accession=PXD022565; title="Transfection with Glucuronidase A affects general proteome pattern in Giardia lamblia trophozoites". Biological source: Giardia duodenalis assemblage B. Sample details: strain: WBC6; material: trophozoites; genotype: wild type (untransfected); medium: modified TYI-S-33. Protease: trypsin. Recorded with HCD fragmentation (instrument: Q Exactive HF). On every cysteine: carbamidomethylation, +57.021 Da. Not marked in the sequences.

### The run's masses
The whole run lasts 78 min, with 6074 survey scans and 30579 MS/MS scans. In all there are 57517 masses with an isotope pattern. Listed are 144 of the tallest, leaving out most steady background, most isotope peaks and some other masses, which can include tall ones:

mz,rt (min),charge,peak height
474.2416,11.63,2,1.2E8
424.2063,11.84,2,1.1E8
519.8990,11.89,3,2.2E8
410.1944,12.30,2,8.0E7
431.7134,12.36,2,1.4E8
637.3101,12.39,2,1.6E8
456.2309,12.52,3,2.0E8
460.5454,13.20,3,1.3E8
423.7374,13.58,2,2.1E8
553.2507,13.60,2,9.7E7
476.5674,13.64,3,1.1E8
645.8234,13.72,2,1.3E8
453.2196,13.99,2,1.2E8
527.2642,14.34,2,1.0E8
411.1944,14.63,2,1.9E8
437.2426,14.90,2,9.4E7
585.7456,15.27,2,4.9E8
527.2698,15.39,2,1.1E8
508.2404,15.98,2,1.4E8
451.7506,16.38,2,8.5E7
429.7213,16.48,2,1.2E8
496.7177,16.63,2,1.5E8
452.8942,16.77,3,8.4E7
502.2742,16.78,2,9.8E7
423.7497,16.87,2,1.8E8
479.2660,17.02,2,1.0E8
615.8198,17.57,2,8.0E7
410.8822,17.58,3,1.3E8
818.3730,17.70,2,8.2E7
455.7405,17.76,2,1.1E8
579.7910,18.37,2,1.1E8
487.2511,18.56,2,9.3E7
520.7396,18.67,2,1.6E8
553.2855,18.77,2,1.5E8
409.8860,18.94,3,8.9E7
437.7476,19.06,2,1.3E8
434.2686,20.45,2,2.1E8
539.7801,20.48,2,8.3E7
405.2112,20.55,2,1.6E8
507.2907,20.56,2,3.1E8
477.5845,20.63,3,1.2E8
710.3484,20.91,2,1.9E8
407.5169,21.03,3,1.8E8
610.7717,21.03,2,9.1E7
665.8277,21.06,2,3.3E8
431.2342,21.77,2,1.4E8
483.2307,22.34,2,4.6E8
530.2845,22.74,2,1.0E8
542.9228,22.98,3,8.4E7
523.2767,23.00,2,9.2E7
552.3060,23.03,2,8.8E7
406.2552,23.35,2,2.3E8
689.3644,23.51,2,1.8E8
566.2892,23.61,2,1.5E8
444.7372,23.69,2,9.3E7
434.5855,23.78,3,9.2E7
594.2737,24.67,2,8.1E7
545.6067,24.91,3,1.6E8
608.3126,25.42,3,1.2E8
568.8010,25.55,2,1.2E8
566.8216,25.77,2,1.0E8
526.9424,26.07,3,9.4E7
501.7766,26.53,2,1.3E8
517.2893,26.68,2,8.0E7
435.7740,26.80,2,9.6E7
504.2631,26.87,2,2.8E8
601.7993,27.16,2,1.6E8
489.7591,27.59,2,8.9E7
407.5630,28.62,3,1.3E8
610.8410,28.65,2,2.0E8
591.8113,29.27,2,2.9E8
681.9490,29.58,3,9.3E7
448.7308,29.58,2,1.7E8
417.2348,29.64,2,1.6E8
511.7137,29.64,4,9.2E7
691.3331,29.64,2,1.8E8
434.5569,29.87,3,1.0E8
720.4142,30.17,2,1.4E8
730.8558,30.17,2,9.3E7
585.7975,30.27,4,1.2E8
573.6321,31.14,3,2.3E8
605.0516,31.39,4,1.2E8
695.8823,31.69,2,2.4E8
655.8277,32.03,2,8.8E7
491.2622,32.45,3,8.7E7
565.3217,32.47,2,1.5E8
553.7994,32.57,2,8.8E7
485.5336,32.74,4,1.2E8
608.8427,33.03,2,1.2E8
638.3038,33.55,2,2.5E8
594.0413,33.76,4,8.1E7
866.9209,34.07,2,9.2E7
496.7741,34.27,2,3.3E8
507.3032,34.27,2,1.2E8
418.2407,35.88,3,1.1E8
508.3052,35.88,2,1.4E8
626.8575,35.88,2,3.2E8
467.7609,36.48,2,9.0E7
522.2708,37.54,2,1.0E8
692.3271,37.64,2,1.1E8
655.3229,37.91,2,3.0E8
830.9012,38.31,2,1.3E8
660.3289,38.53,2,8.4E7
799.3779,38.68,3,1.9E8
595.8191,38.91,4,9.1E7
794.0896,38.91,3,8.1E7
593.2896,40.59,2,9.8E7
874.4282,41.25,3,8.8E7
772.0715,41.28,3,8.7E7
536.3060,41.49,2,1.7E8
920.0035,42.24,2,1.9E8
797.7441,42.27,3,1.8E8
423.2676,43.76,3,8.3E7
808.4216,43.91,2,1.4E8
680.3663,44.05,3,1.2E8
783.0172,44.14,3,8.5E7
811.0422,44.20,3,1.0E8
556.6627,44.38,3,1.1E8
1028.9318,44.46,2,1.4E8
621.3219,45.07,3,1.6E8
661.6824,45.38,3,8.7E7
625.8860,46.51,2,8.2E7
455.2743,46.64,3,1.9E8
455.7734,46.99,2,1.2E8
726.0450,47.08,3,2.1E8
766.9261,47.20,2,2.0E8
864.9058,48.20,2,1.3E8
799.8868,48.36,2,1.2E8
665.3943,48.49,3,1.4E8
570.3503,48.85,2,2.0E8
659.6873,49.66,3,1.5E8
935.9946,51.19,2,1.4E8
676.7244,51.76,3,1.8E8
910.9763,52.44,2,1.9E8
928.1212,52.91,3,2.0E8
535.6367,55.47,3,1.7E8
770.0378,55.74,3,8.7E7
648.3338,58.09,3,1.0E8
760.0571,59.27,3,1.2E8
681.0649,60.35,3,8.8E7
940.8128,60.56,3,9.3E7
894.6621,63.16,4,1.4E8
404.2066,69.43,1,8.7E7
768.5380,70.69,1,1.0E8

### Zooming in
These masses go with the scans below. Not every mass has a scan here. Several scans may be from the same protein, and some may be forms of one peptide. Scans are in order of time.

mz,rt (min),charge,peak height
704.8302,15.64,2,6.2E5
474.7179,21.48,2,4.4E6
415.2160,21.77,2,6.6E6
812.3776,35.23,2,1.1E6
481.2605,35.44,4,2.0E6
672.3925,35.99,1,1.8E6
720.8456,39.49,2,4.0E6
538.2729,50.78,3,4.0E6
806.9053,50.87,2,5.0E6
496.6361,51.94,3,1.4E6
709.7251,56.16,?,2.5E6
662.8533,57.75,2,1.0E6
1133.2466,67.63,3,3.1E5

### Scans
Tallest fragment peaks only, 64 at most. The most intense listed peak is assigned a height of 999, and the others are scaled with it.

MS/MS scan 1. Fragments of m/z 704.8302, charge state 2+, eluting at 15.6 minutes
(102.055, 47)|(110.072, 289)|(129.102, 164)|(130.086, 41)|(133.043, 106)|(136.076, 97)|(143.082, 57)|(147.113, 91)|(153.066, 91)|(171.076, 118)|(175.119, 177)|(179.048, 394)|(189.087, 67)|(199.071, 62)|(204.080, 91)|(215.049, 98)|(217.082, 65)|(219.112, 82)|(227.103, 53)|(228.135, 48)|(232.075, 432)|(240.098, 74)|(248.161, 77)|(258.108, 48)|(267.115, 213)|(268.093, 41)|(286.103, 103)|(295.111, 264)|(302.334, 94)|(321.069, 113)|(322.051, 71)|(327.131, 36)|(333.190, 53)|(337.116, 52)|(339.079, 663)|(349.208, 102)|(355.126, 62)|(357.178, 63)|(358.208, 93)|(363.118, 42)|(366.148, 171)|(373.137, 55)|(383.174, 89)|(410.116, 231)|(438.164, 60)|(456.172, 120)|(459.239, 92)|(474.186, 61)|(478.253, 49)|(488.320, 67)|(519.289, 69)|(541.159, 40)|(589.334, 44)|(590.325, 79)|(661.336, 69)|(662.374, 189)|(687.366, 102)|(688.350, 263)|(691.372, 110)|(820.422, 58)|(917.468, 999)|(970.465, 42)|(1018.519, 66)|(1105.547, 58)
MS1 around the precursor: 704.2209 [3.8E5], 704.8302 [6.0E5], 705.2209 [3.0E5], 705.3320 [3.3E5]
Fragment ions: a1 = 102.055; y1 = 175.119; a2 = 189.087; b2-H2O = 199.071; b2 = 217.082; b3-H2O = 286.103; y3 = 333.190; b4-H2O = 373.137; y9++ = 459.239; b5-H2O = 474.186; y5 = 519.289; y6 = 590.325; y7 = 691.372; y8 = 820.422; y9 = 917.468; y10 = 1018.519; y11 = 1105.547
Peptide call: ESSSTPETASVSAR (99%)

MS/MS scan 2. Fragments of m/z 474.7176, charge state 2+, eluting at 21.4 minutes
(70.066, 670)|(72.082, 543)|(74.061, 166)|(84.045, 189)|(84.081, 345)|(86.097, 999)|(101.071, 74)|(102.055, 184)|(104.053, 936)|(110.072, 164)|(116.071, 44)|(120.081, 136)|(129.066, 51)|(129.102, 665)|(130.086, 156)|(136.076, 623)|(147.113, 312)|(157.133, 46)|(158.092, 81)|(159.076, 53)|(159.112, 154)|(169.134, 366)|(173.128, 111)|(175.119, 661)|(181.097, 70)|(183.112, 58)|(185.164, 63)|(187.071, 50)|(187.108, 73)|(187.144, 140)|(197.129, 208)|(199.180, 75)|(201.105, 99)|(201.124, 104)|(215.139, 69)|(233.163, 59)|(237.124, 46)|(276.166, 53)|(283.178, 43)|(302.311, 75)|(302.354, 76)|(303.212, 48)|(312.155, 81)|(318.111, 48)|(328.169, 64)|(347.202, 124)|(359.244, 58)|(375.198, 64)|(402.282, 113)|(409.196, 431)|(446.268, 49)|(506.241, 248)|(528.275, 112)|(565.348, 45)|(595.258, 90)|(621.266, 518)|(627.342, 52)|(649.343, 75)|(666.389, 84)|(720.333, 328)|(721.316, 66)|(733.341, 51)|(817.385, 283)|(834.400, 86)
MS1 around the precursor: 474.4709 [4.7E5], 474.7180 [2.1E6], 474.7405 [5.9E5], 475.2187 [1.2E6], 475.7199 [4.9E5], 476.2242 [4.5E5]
Fragment ions: imm. P = 70.066; imm. V = 72.082; imm. E-H2O = 84.045; imm. E = 102.055; imm. M = 104.053; y1-NH3 = 158.092; internal-PV-CO = 169.134; y1 = 175.119; internal-PV = 197.129; a2 = 201.105; internal-PVD = 312.155; internal-DMA = 318.111; b3 = 328.169; y3 = 375.198; y7++ = 409.196; y4 = 506.241; y5 = 621.266; y6 = 720.333; y7 = 817.385
Peptide call: MPVDMAER (99%)
From: uracil phosphoribosyltransferase (QR46_3486, A0A132NR70)
Probable second peptide in the scan: LREEVETYVKR (3+), giving y2 = 303.212; y3 = 402.282; b4 = 528.275; y4 = 565.348; b5 = 627.342; y5 = 666.389

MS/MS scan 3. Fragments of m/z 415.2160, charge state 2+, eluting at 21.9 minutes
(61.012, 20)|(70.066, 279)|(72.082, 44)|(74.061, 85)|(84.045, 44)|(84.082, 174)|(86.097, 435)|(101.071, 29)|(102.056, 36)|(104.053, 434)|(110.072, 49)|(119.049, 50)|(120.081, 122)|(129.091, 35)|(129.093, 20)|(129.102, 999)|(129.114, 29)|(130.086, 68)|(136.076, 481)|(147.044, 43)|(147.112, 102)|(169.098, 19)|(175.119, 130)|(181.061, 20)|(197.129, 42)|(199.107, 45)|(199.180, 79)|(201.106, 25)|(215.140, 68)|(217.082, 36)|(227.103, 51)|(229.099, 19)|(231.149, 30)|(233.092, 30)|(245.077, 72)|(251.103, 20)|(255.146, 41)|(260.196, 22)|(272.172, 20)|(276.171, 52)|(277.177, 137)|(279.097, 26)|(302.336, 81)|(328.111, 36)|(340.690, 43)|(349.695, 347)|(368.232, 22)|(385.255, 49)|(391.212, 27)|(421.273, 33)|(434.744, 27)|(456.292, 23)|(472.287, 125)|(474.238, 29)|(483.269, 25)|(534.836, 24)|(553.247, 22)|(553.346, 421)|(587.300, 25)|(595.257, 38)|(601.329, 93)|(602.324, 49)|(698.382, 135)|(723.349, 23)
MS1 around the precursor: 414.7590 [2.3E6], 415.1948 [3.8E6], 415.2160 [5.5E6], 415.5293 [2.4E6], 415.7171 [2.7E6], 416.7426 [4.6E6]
Fragment ions: imm. P = 70.066; imm. E-H2O = 84.045; imm. L/I = 86.097; imm. E = 102.056; imm. M = 104.053; imm. R = 129.114; y1 = 175.119; a2 = 201.106; b2 = 229.099; y6-H2O++ = 340.690; y6++ = 349.695; y3-NH3 = 368.232; y3 = 385.255; y4 = 472.287; y5 = 601.329; y6 = 698.382
Peptide call: MPESPLR (98%)

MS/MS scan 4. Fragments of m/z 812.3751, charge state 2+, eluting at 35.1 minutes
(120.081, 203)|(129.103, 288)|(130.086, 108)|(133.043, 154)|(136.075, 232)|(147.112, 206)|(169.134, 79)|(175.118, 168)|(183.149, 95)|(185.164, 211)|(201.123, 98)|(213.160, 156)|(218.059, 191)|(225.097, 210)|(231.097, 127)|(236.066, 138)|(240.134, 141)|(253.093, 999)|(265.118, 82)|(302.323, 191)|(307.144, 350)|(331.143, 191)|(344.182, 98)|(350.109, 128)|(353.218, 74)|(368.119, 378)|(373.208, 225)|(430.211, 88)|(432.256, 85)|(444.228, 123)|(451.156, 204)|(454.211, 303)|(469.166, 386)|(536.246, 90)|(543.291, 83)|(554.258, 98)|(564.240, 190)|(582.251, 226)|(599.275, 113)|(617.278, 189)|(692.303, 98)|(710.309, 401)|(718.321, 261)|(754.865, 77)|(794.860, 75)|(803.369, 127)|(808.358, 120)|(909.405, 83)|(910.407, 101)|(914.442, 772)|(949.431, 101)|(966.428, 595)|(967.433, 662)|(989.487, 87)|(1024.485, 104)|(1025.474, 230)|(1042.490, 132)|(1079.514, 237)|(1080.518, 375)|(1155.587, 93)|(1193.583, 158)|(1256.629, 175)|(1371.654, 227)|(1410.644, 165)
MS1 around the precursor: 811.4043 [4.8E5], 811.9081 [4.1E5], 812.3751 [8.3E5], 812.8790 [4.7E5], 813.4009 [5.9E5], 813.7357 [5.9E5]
Fragment ions: imm. F = 120.081; y1-H2O = 129.103; y1-NH3 = 130.086; imm. C(cam) = 133.043; imm. Y = 136.075; y1 = 147.112; internal-VT = 201.123; a2 = 225.097; b2 = 253.093; internal-TY = 265.118; y2 = 307.144; b3-H2O = 350.109; b3 = 368.119; b4-H2O = 451.156; y3 = 454.211; b4 = 469.166; a5 = 554.258; b5-H2O = 564.240; b5 = 582.251; y4 = 617.278; b6-H2O = 692.303; b6 = 710.309; y5 = 718.321; y12++ = 754.865; parent-H2O++ = 803.369; y7 = 914.442; y8-H2O = 1024.485; y8-NH3 = 1025.474; y9 = 1155.587; y10 = 1256.629; y11 = 1371.654
Peptide call: DHDTLQPVTYFCK (99%)
From: uracil phosphoribosyltransferase (QR46_3486, A0A132NR70)

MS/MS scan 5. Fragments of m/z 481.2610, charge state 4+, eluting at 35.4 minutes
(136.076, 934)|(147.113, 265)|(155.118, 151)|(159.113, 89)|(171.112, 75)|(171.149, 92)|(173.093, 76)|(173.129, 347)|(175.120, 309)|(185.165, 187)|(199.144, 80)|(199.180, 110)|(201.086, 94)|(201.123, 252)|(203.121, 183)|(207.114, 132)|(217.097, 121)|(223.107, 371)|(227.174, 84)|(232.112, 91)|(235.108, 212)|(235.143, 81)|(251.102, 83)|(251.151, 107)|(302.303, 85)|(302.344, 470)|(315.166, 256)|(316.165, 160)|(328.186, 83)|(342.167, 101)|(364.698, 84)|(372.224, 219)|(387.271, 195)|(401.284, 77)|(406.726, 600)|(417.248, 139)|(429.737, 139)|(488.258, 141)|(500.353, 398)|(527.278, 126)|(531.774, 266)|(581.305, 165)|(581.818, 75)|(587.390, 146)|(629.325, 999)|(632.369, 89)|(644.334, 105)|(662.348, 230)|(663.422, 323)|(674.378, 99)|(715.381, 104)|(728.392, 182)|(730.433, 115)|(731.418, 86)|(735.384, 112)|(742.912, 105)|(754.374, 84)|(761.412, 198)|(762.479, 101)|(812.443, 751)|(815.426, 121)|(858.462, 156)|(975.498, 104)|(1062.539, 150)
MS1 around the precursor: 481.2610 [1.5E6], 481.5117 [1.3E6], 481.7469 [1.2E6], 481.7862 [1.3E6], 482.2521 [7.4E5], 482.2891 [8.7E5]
Fragment ions: imm. Y = 136.076; y1 = 147.113; y7++ = 406.726; y8++ = 488.258; y9++ = 531.774; y10++ = 581.305; b6-H2O = 644.334; b6 = 662.348; y6 = 715.381; b7 = 761.412; y7 = 812.443; y8 = 975.498; y9 = 1062.539
Peptide call: DKIFTGVVSYPMRPSPK (90%)

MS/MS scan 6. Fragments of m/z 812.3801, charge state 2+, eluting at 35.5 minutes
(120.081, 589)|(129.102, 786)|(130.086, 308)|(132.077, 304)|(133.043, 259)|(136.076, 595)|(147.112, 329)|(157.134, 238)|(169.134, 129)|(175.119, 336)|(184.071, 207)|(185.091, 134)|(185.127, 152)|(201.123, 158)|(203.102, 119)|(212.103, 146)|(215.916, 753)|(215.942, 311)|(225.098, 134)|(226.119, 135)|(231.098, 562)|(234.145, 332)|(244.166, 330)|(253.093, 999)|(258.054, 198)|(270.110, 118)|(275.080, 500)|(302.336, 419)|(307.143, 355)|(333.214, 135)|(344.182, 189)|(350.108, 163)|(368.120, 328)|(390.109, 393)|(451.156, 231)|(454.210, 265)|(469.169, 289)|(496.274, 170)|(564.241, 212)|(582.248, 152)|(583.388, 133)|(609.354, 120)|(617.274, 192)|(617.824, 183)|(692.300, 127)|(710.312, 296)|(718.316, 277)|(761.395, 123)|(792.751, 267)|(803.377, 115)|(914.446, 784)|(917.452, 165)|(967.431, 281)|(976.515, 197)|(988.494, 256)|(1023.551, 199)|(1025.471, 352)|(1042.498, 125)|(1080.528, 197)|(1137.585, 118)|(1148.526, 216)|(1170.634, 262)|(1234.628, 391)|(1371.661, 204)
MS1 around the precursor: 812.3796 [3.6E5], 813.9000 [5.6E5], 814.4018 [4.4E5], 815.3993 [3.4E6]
Same precursor as scan 4 and at about the same time. Shared peaks include scan 4's b6, y1, y2, y3, y4, y5, y7 and y11.
Fragment ions: imm. F = 120.081; y1-H2O = 129.102; y1-NH3 = 130.086; imm. C(cam) = 133.043; imm. Y = 136.076; y1 = 147.112; internal-VT = 201.123; a2 = 225.098; internal-QP = 226.119; b2 = 253.093; y2 = 307.143; b3-H2O = 350.108; b3 = 368.120; b4-H2O = 451.156; y3 = 454.210; b4 = 469.169; b5-H2O = 564.241; b5 = 582.248; y4 = 617.274; b6-H2O = 692.300; b6 = 710.312; y5 = 718.316; parent-H2O++ = 803.377; y7 = 914.446; y8-NH3 = 1025.471; y8 = 1042.498; y9-H2O = 1137.585; y11 = 1371.661
Peptide call: DHDTLQPVTYFCK (99%)
From: uracil phosphoribosyltransferase (QR46_3486, A0A132NR70)

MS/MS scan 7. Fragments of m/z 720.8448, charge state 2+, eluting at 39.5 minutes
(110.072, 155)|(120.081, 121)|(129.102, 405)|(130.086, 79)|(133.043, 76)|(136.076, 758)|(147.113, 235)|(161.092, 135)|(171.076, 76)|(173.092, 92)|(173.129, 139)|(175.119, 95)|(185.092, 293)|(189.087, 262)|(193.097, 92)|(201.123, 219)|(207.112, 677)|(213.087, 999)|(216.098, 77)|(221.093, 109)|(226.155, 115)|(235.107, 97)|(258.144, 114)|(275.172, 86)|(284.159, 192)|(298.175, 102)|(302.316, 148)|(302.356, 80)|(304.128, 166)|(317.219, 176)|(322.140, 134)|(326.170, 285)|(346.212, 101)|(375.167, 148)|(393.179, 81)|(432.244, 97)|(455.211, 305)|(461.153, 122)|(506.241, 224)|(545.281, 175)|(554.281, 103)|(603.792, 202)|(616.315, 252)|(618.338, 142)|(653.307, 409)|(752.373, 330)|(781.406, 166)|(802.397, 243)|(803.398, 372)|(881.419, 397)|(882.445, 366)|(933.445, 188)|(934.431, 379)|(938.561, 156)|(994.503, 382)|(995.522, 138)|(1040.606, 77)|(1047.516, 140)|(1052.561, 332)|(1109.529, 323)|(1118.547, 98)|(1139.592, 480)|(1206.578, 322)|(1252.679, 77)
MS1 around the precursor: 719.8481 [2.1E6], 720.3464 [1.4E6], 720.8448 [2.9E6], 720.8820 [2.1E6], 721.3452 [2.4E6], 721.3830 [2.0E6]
Fragment ions: imm. F = 120.081; y1-H2O = 129.102; y1-NH3 = 130.086; imm. C(cam) = 133.043; imm. Y = 136.076; y1 = 147.113; a2 = 207.112; b2 = 235.107; y2-NH3 = 258.144; y2 = 275.172; internal-PDI = 326.170; y3 = 346.212; internal-PDIE = 455.211; y4 = 506.241; internal-PDIEV = 554.281; y10++ = 603.792; y5 = 653.307; y6 = 752.373; y7 = 881.419; y8 = 994.503; y9 = 1109.529; y10 = 1206.578
Peptide call: AYPDIEVFCAQK (99%)
From: uracil phosphoribosyltransferase (QR46_3486, A0A132NR70)
Probable second peptide in the scan: TSISGLTYSVDGLK (2+), giving b2 = 189.087; y3 = 317.219; y4 = 432.244; y7 = 781.406; y10 = 1052.561; y11 = 1139.592; y12 = 1252.679

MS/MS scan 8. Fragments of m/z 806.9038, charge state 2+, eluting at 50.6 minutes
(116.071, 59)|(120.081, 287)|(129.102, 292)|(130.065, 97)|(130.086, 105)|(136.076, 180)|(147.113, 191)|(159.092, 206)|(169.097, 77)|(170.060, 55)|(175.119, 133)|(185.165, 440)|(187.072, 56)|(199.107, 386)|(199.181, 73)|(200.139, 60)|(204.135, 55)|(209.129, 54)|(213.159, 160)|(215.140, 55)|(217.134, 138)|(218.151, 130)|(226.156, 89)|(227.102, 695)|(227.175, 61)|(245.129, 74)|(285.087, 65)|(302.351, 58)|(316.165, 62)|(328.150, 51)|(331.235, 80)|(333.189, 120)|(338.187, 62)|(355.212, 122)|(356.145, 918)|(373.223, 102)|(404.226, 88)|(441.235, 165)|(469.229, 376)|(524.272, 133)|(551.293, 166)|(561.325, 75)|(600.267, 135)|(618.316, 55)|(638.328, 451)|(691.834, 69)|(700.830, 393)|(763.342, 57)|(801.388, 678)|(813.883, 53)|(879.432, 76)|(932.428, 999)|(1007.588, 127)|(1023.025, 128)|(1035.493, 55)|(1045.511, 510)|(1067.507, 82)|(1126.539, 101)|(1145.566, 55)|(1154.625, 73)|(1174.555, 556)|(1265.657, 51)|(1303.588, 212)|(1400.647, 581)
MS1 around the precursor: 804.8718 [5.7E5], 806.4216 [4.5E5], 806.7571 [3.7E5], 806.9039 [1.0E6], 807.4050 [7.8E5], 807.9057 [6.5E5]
Fragment ions: imm. F = 120.081; imm. Y = 136.076; y1 = 175.119; a2 = 185.165; internal-PE-CO = 199.107; b2 = 213.159; internal-PE = 227.102; internal-IM = 245.129; y3-NH3 = 316.165; y3 = 333.189; internal-PEE = 356.145; y4 = 404.226; internal-PEEI = 469.229; y5 = 551.293; internal-PEEIM = 600.267; y6 = 638.328; y12++ = 700.830; y7 = 801.388; y8 = 932.428; y9 = 1045.511; y10 = 1174.555; y11 = 1303.588; y12 = 1400.647
Peptide call: IVPEEIMYSFASAR (99%)

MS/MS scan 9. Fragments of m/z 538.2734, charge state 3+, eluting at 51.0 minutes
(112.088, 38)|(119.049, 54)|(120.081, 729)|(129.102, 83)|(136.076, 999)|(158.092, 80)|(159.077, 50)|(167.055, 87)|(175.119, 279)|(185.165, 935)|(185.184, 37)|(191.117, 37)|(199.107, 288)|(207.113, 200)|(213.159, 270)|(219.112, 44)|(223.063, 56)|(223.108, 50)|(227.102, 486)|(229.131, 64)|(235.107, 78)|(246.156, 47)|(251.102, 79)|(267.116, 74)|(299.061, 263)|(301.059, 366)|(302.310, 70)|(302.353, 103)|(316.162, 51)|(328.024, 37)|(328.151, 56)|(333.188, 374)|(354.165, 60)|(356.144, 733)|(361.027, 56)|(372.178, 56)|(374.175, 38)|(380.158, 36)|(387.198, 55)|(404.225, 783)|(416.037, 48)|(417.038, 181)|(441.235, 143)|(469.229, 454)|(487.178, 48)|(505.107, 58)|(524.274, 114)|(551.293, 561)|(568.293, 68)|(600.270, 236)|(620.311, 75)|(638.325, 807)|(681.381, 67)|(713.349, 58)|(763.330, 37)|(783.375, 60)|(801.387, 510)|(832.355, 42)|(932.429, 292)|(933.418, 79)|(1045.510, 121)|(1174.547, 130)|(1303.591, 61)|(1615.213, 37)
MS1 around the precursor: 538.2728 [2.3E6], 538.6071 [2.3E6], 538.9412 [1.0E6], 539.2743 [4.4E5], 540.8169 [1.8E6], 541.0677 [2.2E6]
The same neutral mass as scan 8, in a different charge state and at about the same time. The peaks in common include scan 8's y4, y5, y6, y7, y8, y9, y10 and y11.
Fragment ions: imm. R-NH3 = 112.088; imm. F = 120.081; imm. Y = 136.076; y1-NH3 = 158.092; internal-AS = 159.077; y1 = 175.119; a2 = 185.165; internal-FA-CO = 191.117; internal-PE-CO = 199.107; internal-SF-CO = 207.113; b2 = 213.159; internal-FA = 219.112; internal-YS-CO = 223.108; internal-PE = 227.102; y2-NH3 = 229.131; internal-SF = 235.107; y2 = 246.156; internal-YS = 251.102; y3-NH3 = 316.162; y3 = 333.188; internal-EEI-H2O = 354.165; internal-PEE = 356.144; internal-EEI = 372.178; internal-EIM = 374.175; y4-NH3 = 387.198; y4 = 404.225; internal-PEEI = 469.229; y5 = 551.293; b5 = 568.293; internal-PEEIM = 600.270; y6-H2O = 620.311; y6 = 638.325; b6 = 681.381; internal-PEEIMY = 763.330; y7-H2O = 783.375; y7 = 801.387; y8 = 932.429; y9 = 1045.510; y10 = 1174.547; y11 = 1303.591
Peptide call: IVPEEIMYSFASAR (99%)

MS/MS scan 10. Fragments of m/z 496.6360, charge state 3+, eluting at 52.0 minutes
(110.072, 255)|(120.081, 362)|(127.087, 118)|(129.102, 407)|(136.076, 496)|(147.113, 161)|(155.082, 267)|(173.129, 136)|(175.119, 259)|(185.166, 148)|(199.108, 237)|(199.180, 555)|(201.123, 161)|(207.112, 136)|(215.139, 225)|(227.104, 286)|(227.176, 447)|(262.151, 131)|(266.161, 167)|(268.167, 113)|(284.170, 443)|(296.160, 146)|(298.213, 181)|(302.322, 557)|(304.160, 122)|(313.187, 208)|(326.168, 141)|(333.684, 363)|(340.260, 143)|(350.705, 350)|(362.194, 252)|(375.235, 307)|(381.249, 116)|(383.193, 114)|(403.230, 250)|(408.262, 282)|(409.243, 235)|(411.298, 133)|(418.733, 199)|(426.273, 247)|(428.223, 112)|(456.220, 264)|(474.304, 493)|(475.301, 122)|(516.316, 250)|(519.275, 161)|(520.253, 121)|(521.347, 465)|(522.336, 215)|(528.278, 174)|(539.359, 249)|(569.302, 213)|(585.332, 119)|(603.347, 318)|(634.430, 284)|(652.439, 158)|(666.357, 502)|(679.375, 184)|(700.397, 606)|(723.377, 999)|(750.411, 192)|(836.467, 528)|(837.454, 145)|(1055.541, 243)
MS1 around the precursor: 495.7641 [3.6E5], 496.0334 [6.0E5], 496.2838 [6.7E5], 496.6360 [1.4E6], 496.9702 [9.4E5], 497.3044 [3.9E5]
Fragment ions: imm. H = 110.072; y1-H2O = 129.102; y1 = 147.113; y2-H2O = 266.161; internal-LGP = 268.167; y2 = 284.170; b3-NH3 = 296.160; internal-ALL = 298.213; b3 = 313.187; y6++ = 333.684; internal-LLL = 340.260; y7++ = 362.194; internal-LLGP = 381.249; internal-PLGD = 383.193; b4-H2O = 408.262; b4-NH3 = 409.243; internal-ALLL = 411.298; y8++ = 418.733; b4 = 426.273; y4 = 456.220; internal-PLGDH = 520.253; b5-H2O = 521.347; b5-NH3 = 522.336; b5 = 539.359; y5 = 569.302; b6-H2O = 634.430; b6 = 652.439; y6 = 666.357; y7 = 723.377; y8 = 836.467
Peptide call: QALLLLLGPLGDHK (99%)
Probable second peptide in the scan: FKVDHDISLIIPEVLSR (4+), giving y1 = 175.119; y2 = 262.151; y3 = 375.235; y4 = 474.304; y5 = 603.347; y6 = 700.397

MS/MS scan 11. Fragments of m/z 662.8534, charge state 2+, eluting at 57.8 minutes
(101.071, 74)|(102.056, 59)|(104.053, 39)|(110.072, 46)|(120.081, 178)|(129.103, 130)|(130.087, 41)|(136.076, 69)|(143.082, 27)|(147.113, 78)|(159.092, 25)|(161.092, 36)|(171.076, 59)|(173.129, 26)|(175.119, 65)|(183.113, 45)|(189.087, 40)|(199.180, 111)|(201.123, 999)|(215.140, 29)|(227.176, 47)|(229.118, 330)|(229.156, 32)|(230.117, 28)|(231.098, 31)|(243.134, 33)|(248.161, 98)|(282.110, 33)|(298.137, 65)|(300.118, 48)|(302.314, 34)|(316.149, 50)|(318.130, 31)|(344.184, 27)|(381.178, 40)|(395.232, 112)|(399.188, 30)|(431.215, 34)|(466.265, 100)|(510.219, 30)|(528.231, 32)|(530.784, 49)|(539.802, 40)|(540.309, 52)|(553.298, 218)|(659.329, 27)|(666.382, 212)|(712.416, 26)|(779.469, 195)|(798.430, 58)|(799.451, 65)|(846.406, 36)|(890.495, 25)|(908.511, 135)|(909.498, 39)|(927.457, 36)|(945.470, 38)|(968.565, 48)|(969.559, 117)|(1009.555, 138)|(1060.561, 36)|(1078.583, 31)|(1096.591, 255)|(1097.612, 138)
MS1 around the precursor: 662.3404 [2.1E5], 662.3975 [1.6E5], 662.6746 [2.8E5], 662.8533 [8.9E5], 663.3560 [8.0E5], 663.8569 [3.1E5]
Fragment ions: imm. E = 102.056; imm. F = 120.081; y1-H2O = 129.103; y1-NH3 = 130.087; y1 = 147.113; internal-ST-CO = 161.092; internal-ST-H2O = 171.076; internal-ST = 189.087; internal-LL-CO = 199.180; a2 = 201.123; internal-EL-CO = 215.140; internal-LL = 227.176; b2 = 229.118; internal-TE = 231.098; internal-EL = 243.134; y2 = 248.161; b3-H2O = 298.137; internal-STE-H2O = 300.118; b3 = 316.149; internal-STE = 318.130; internal-TEL = 344.184; y3 = 395.232; b4-H2O = 399.188; internal-LSTE = 431.215; y4 = 466.265; b5-H2O = 528.231; y5 = 553.298; b6 = 659.329; y6 = 666.382; y7 = 779.469; y8-H2O = 890.495; y8 = 908.511; y9 = 1009.555; y10-H2O = 1078.583; y10 = 1096.591
Peptide call: DLSTELLSAFTK (99%)

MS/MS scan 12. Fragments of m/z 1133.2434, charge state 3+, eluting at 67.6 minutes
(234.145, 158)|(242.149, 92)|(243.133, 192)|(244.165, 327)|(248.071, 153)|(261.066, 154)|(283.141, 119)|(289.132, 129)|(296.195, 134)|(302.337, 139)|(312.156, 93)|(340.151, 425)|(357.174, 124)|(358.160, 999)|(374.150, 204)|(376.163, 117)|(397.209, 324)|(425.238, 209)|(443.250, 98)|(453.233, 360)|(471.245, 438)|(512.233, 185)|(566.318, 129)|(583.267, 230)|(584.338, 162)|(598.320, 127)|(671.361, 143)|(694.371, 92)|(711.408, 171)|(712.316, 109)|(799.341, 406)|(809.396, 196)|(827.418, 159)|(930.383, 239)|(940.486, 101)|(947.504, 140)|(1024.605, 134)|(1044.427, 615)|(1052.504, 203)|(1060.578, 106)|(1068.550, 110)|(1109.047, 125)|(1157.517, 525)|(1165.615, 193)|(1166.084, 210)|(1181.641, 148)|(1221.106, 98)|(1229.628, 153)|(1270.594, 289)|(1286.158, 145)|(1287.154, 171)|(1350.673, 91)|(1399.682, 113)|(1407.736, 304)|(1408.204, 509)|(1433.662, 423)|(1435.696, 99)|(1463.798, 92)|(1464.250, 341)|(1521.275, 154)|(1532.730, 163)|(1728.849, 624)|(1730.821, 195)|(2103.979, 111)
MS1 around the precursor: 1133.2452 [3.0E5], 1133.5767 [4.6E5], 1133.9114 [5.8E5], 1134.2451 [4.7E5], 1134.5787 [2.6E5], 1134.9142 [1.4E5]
Fragment ions: y2 = 234.145; internal-LQ = 242.149; internal-EI = 243.133; internal-SC = 248.071; internal-CK = 289.132; internal-PVV = 296.195; b3-H2O = 340.151; internal-LNE = 357.174; b3 = 358.160; internal-SCK = 376.163; y3 = 397.209; a4 = 443.250; b4-H2O = 453.233; b4 = 471.245; y4 = 512.233; b5-H2O = 566.318; y5 = 583.267; b5 = 584.338; y6 = 712.316; y7 = 799.341; b7-H2O = 809.396; b7 = 827.418; y8 = 930.383; b8 = 940.486; y9 = 1044.427; y18++ = 1052.504; b9 = 1068.550; y19++ = 1109.047; y10 = 1157.517; b10 = 1181.641; y21-NH3++ = 1221.106; y21++ = 1229.628; y11 = 1270.594; y22++ = 1286.158; y23++ = 1350.673; y12 = 1433.662; y25++ = 1464.250; y13 = 1532.730; y15 = 1728.849; y18 = 2103.979
Peptide call: EVEILNELQLLSCKPVVYLLNMSEADYSK (99%)

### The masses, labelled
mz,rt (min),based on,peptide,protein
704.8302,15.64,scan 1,ESSSTPETASVSAR,-
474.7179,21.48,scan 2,MPVDMAER,uracil phosphoribosyltransferase (A0A132NR70)
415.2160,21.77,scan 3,MPESPLR,-
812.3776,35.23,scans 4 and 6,DHDTLQPVTYFCK,uracil phosphoribosyltransferase (A0A132NR70)
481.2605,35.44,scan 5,DKIFTGVVSYPMRPSPK,-
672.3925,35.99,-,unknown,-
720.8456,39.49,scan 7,AYPDIEVFCAQK,uracil phosphoribosyltransferase (A0A132NR70)
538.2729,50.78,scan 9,IVPEEIMYSFASAR,-
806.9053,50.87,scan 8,IVPEEIMYSFASAR,-
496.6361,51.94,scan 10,QALLLLLGPLGDHK,-
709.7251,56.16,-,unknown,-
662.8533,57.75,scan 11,DLSTELLSAFTK,-
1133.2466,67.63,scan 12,EVEILNELQLLSCKPVVYLLNMSEADYSK,-

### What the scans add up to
- Scans 2, 4, 6 and 7: 3 peptides of uracil phosphoribosyltransferase (QR46_3486, A0A132NR70). These scans cover residues 104-124 and 175-186 of its 211 residues.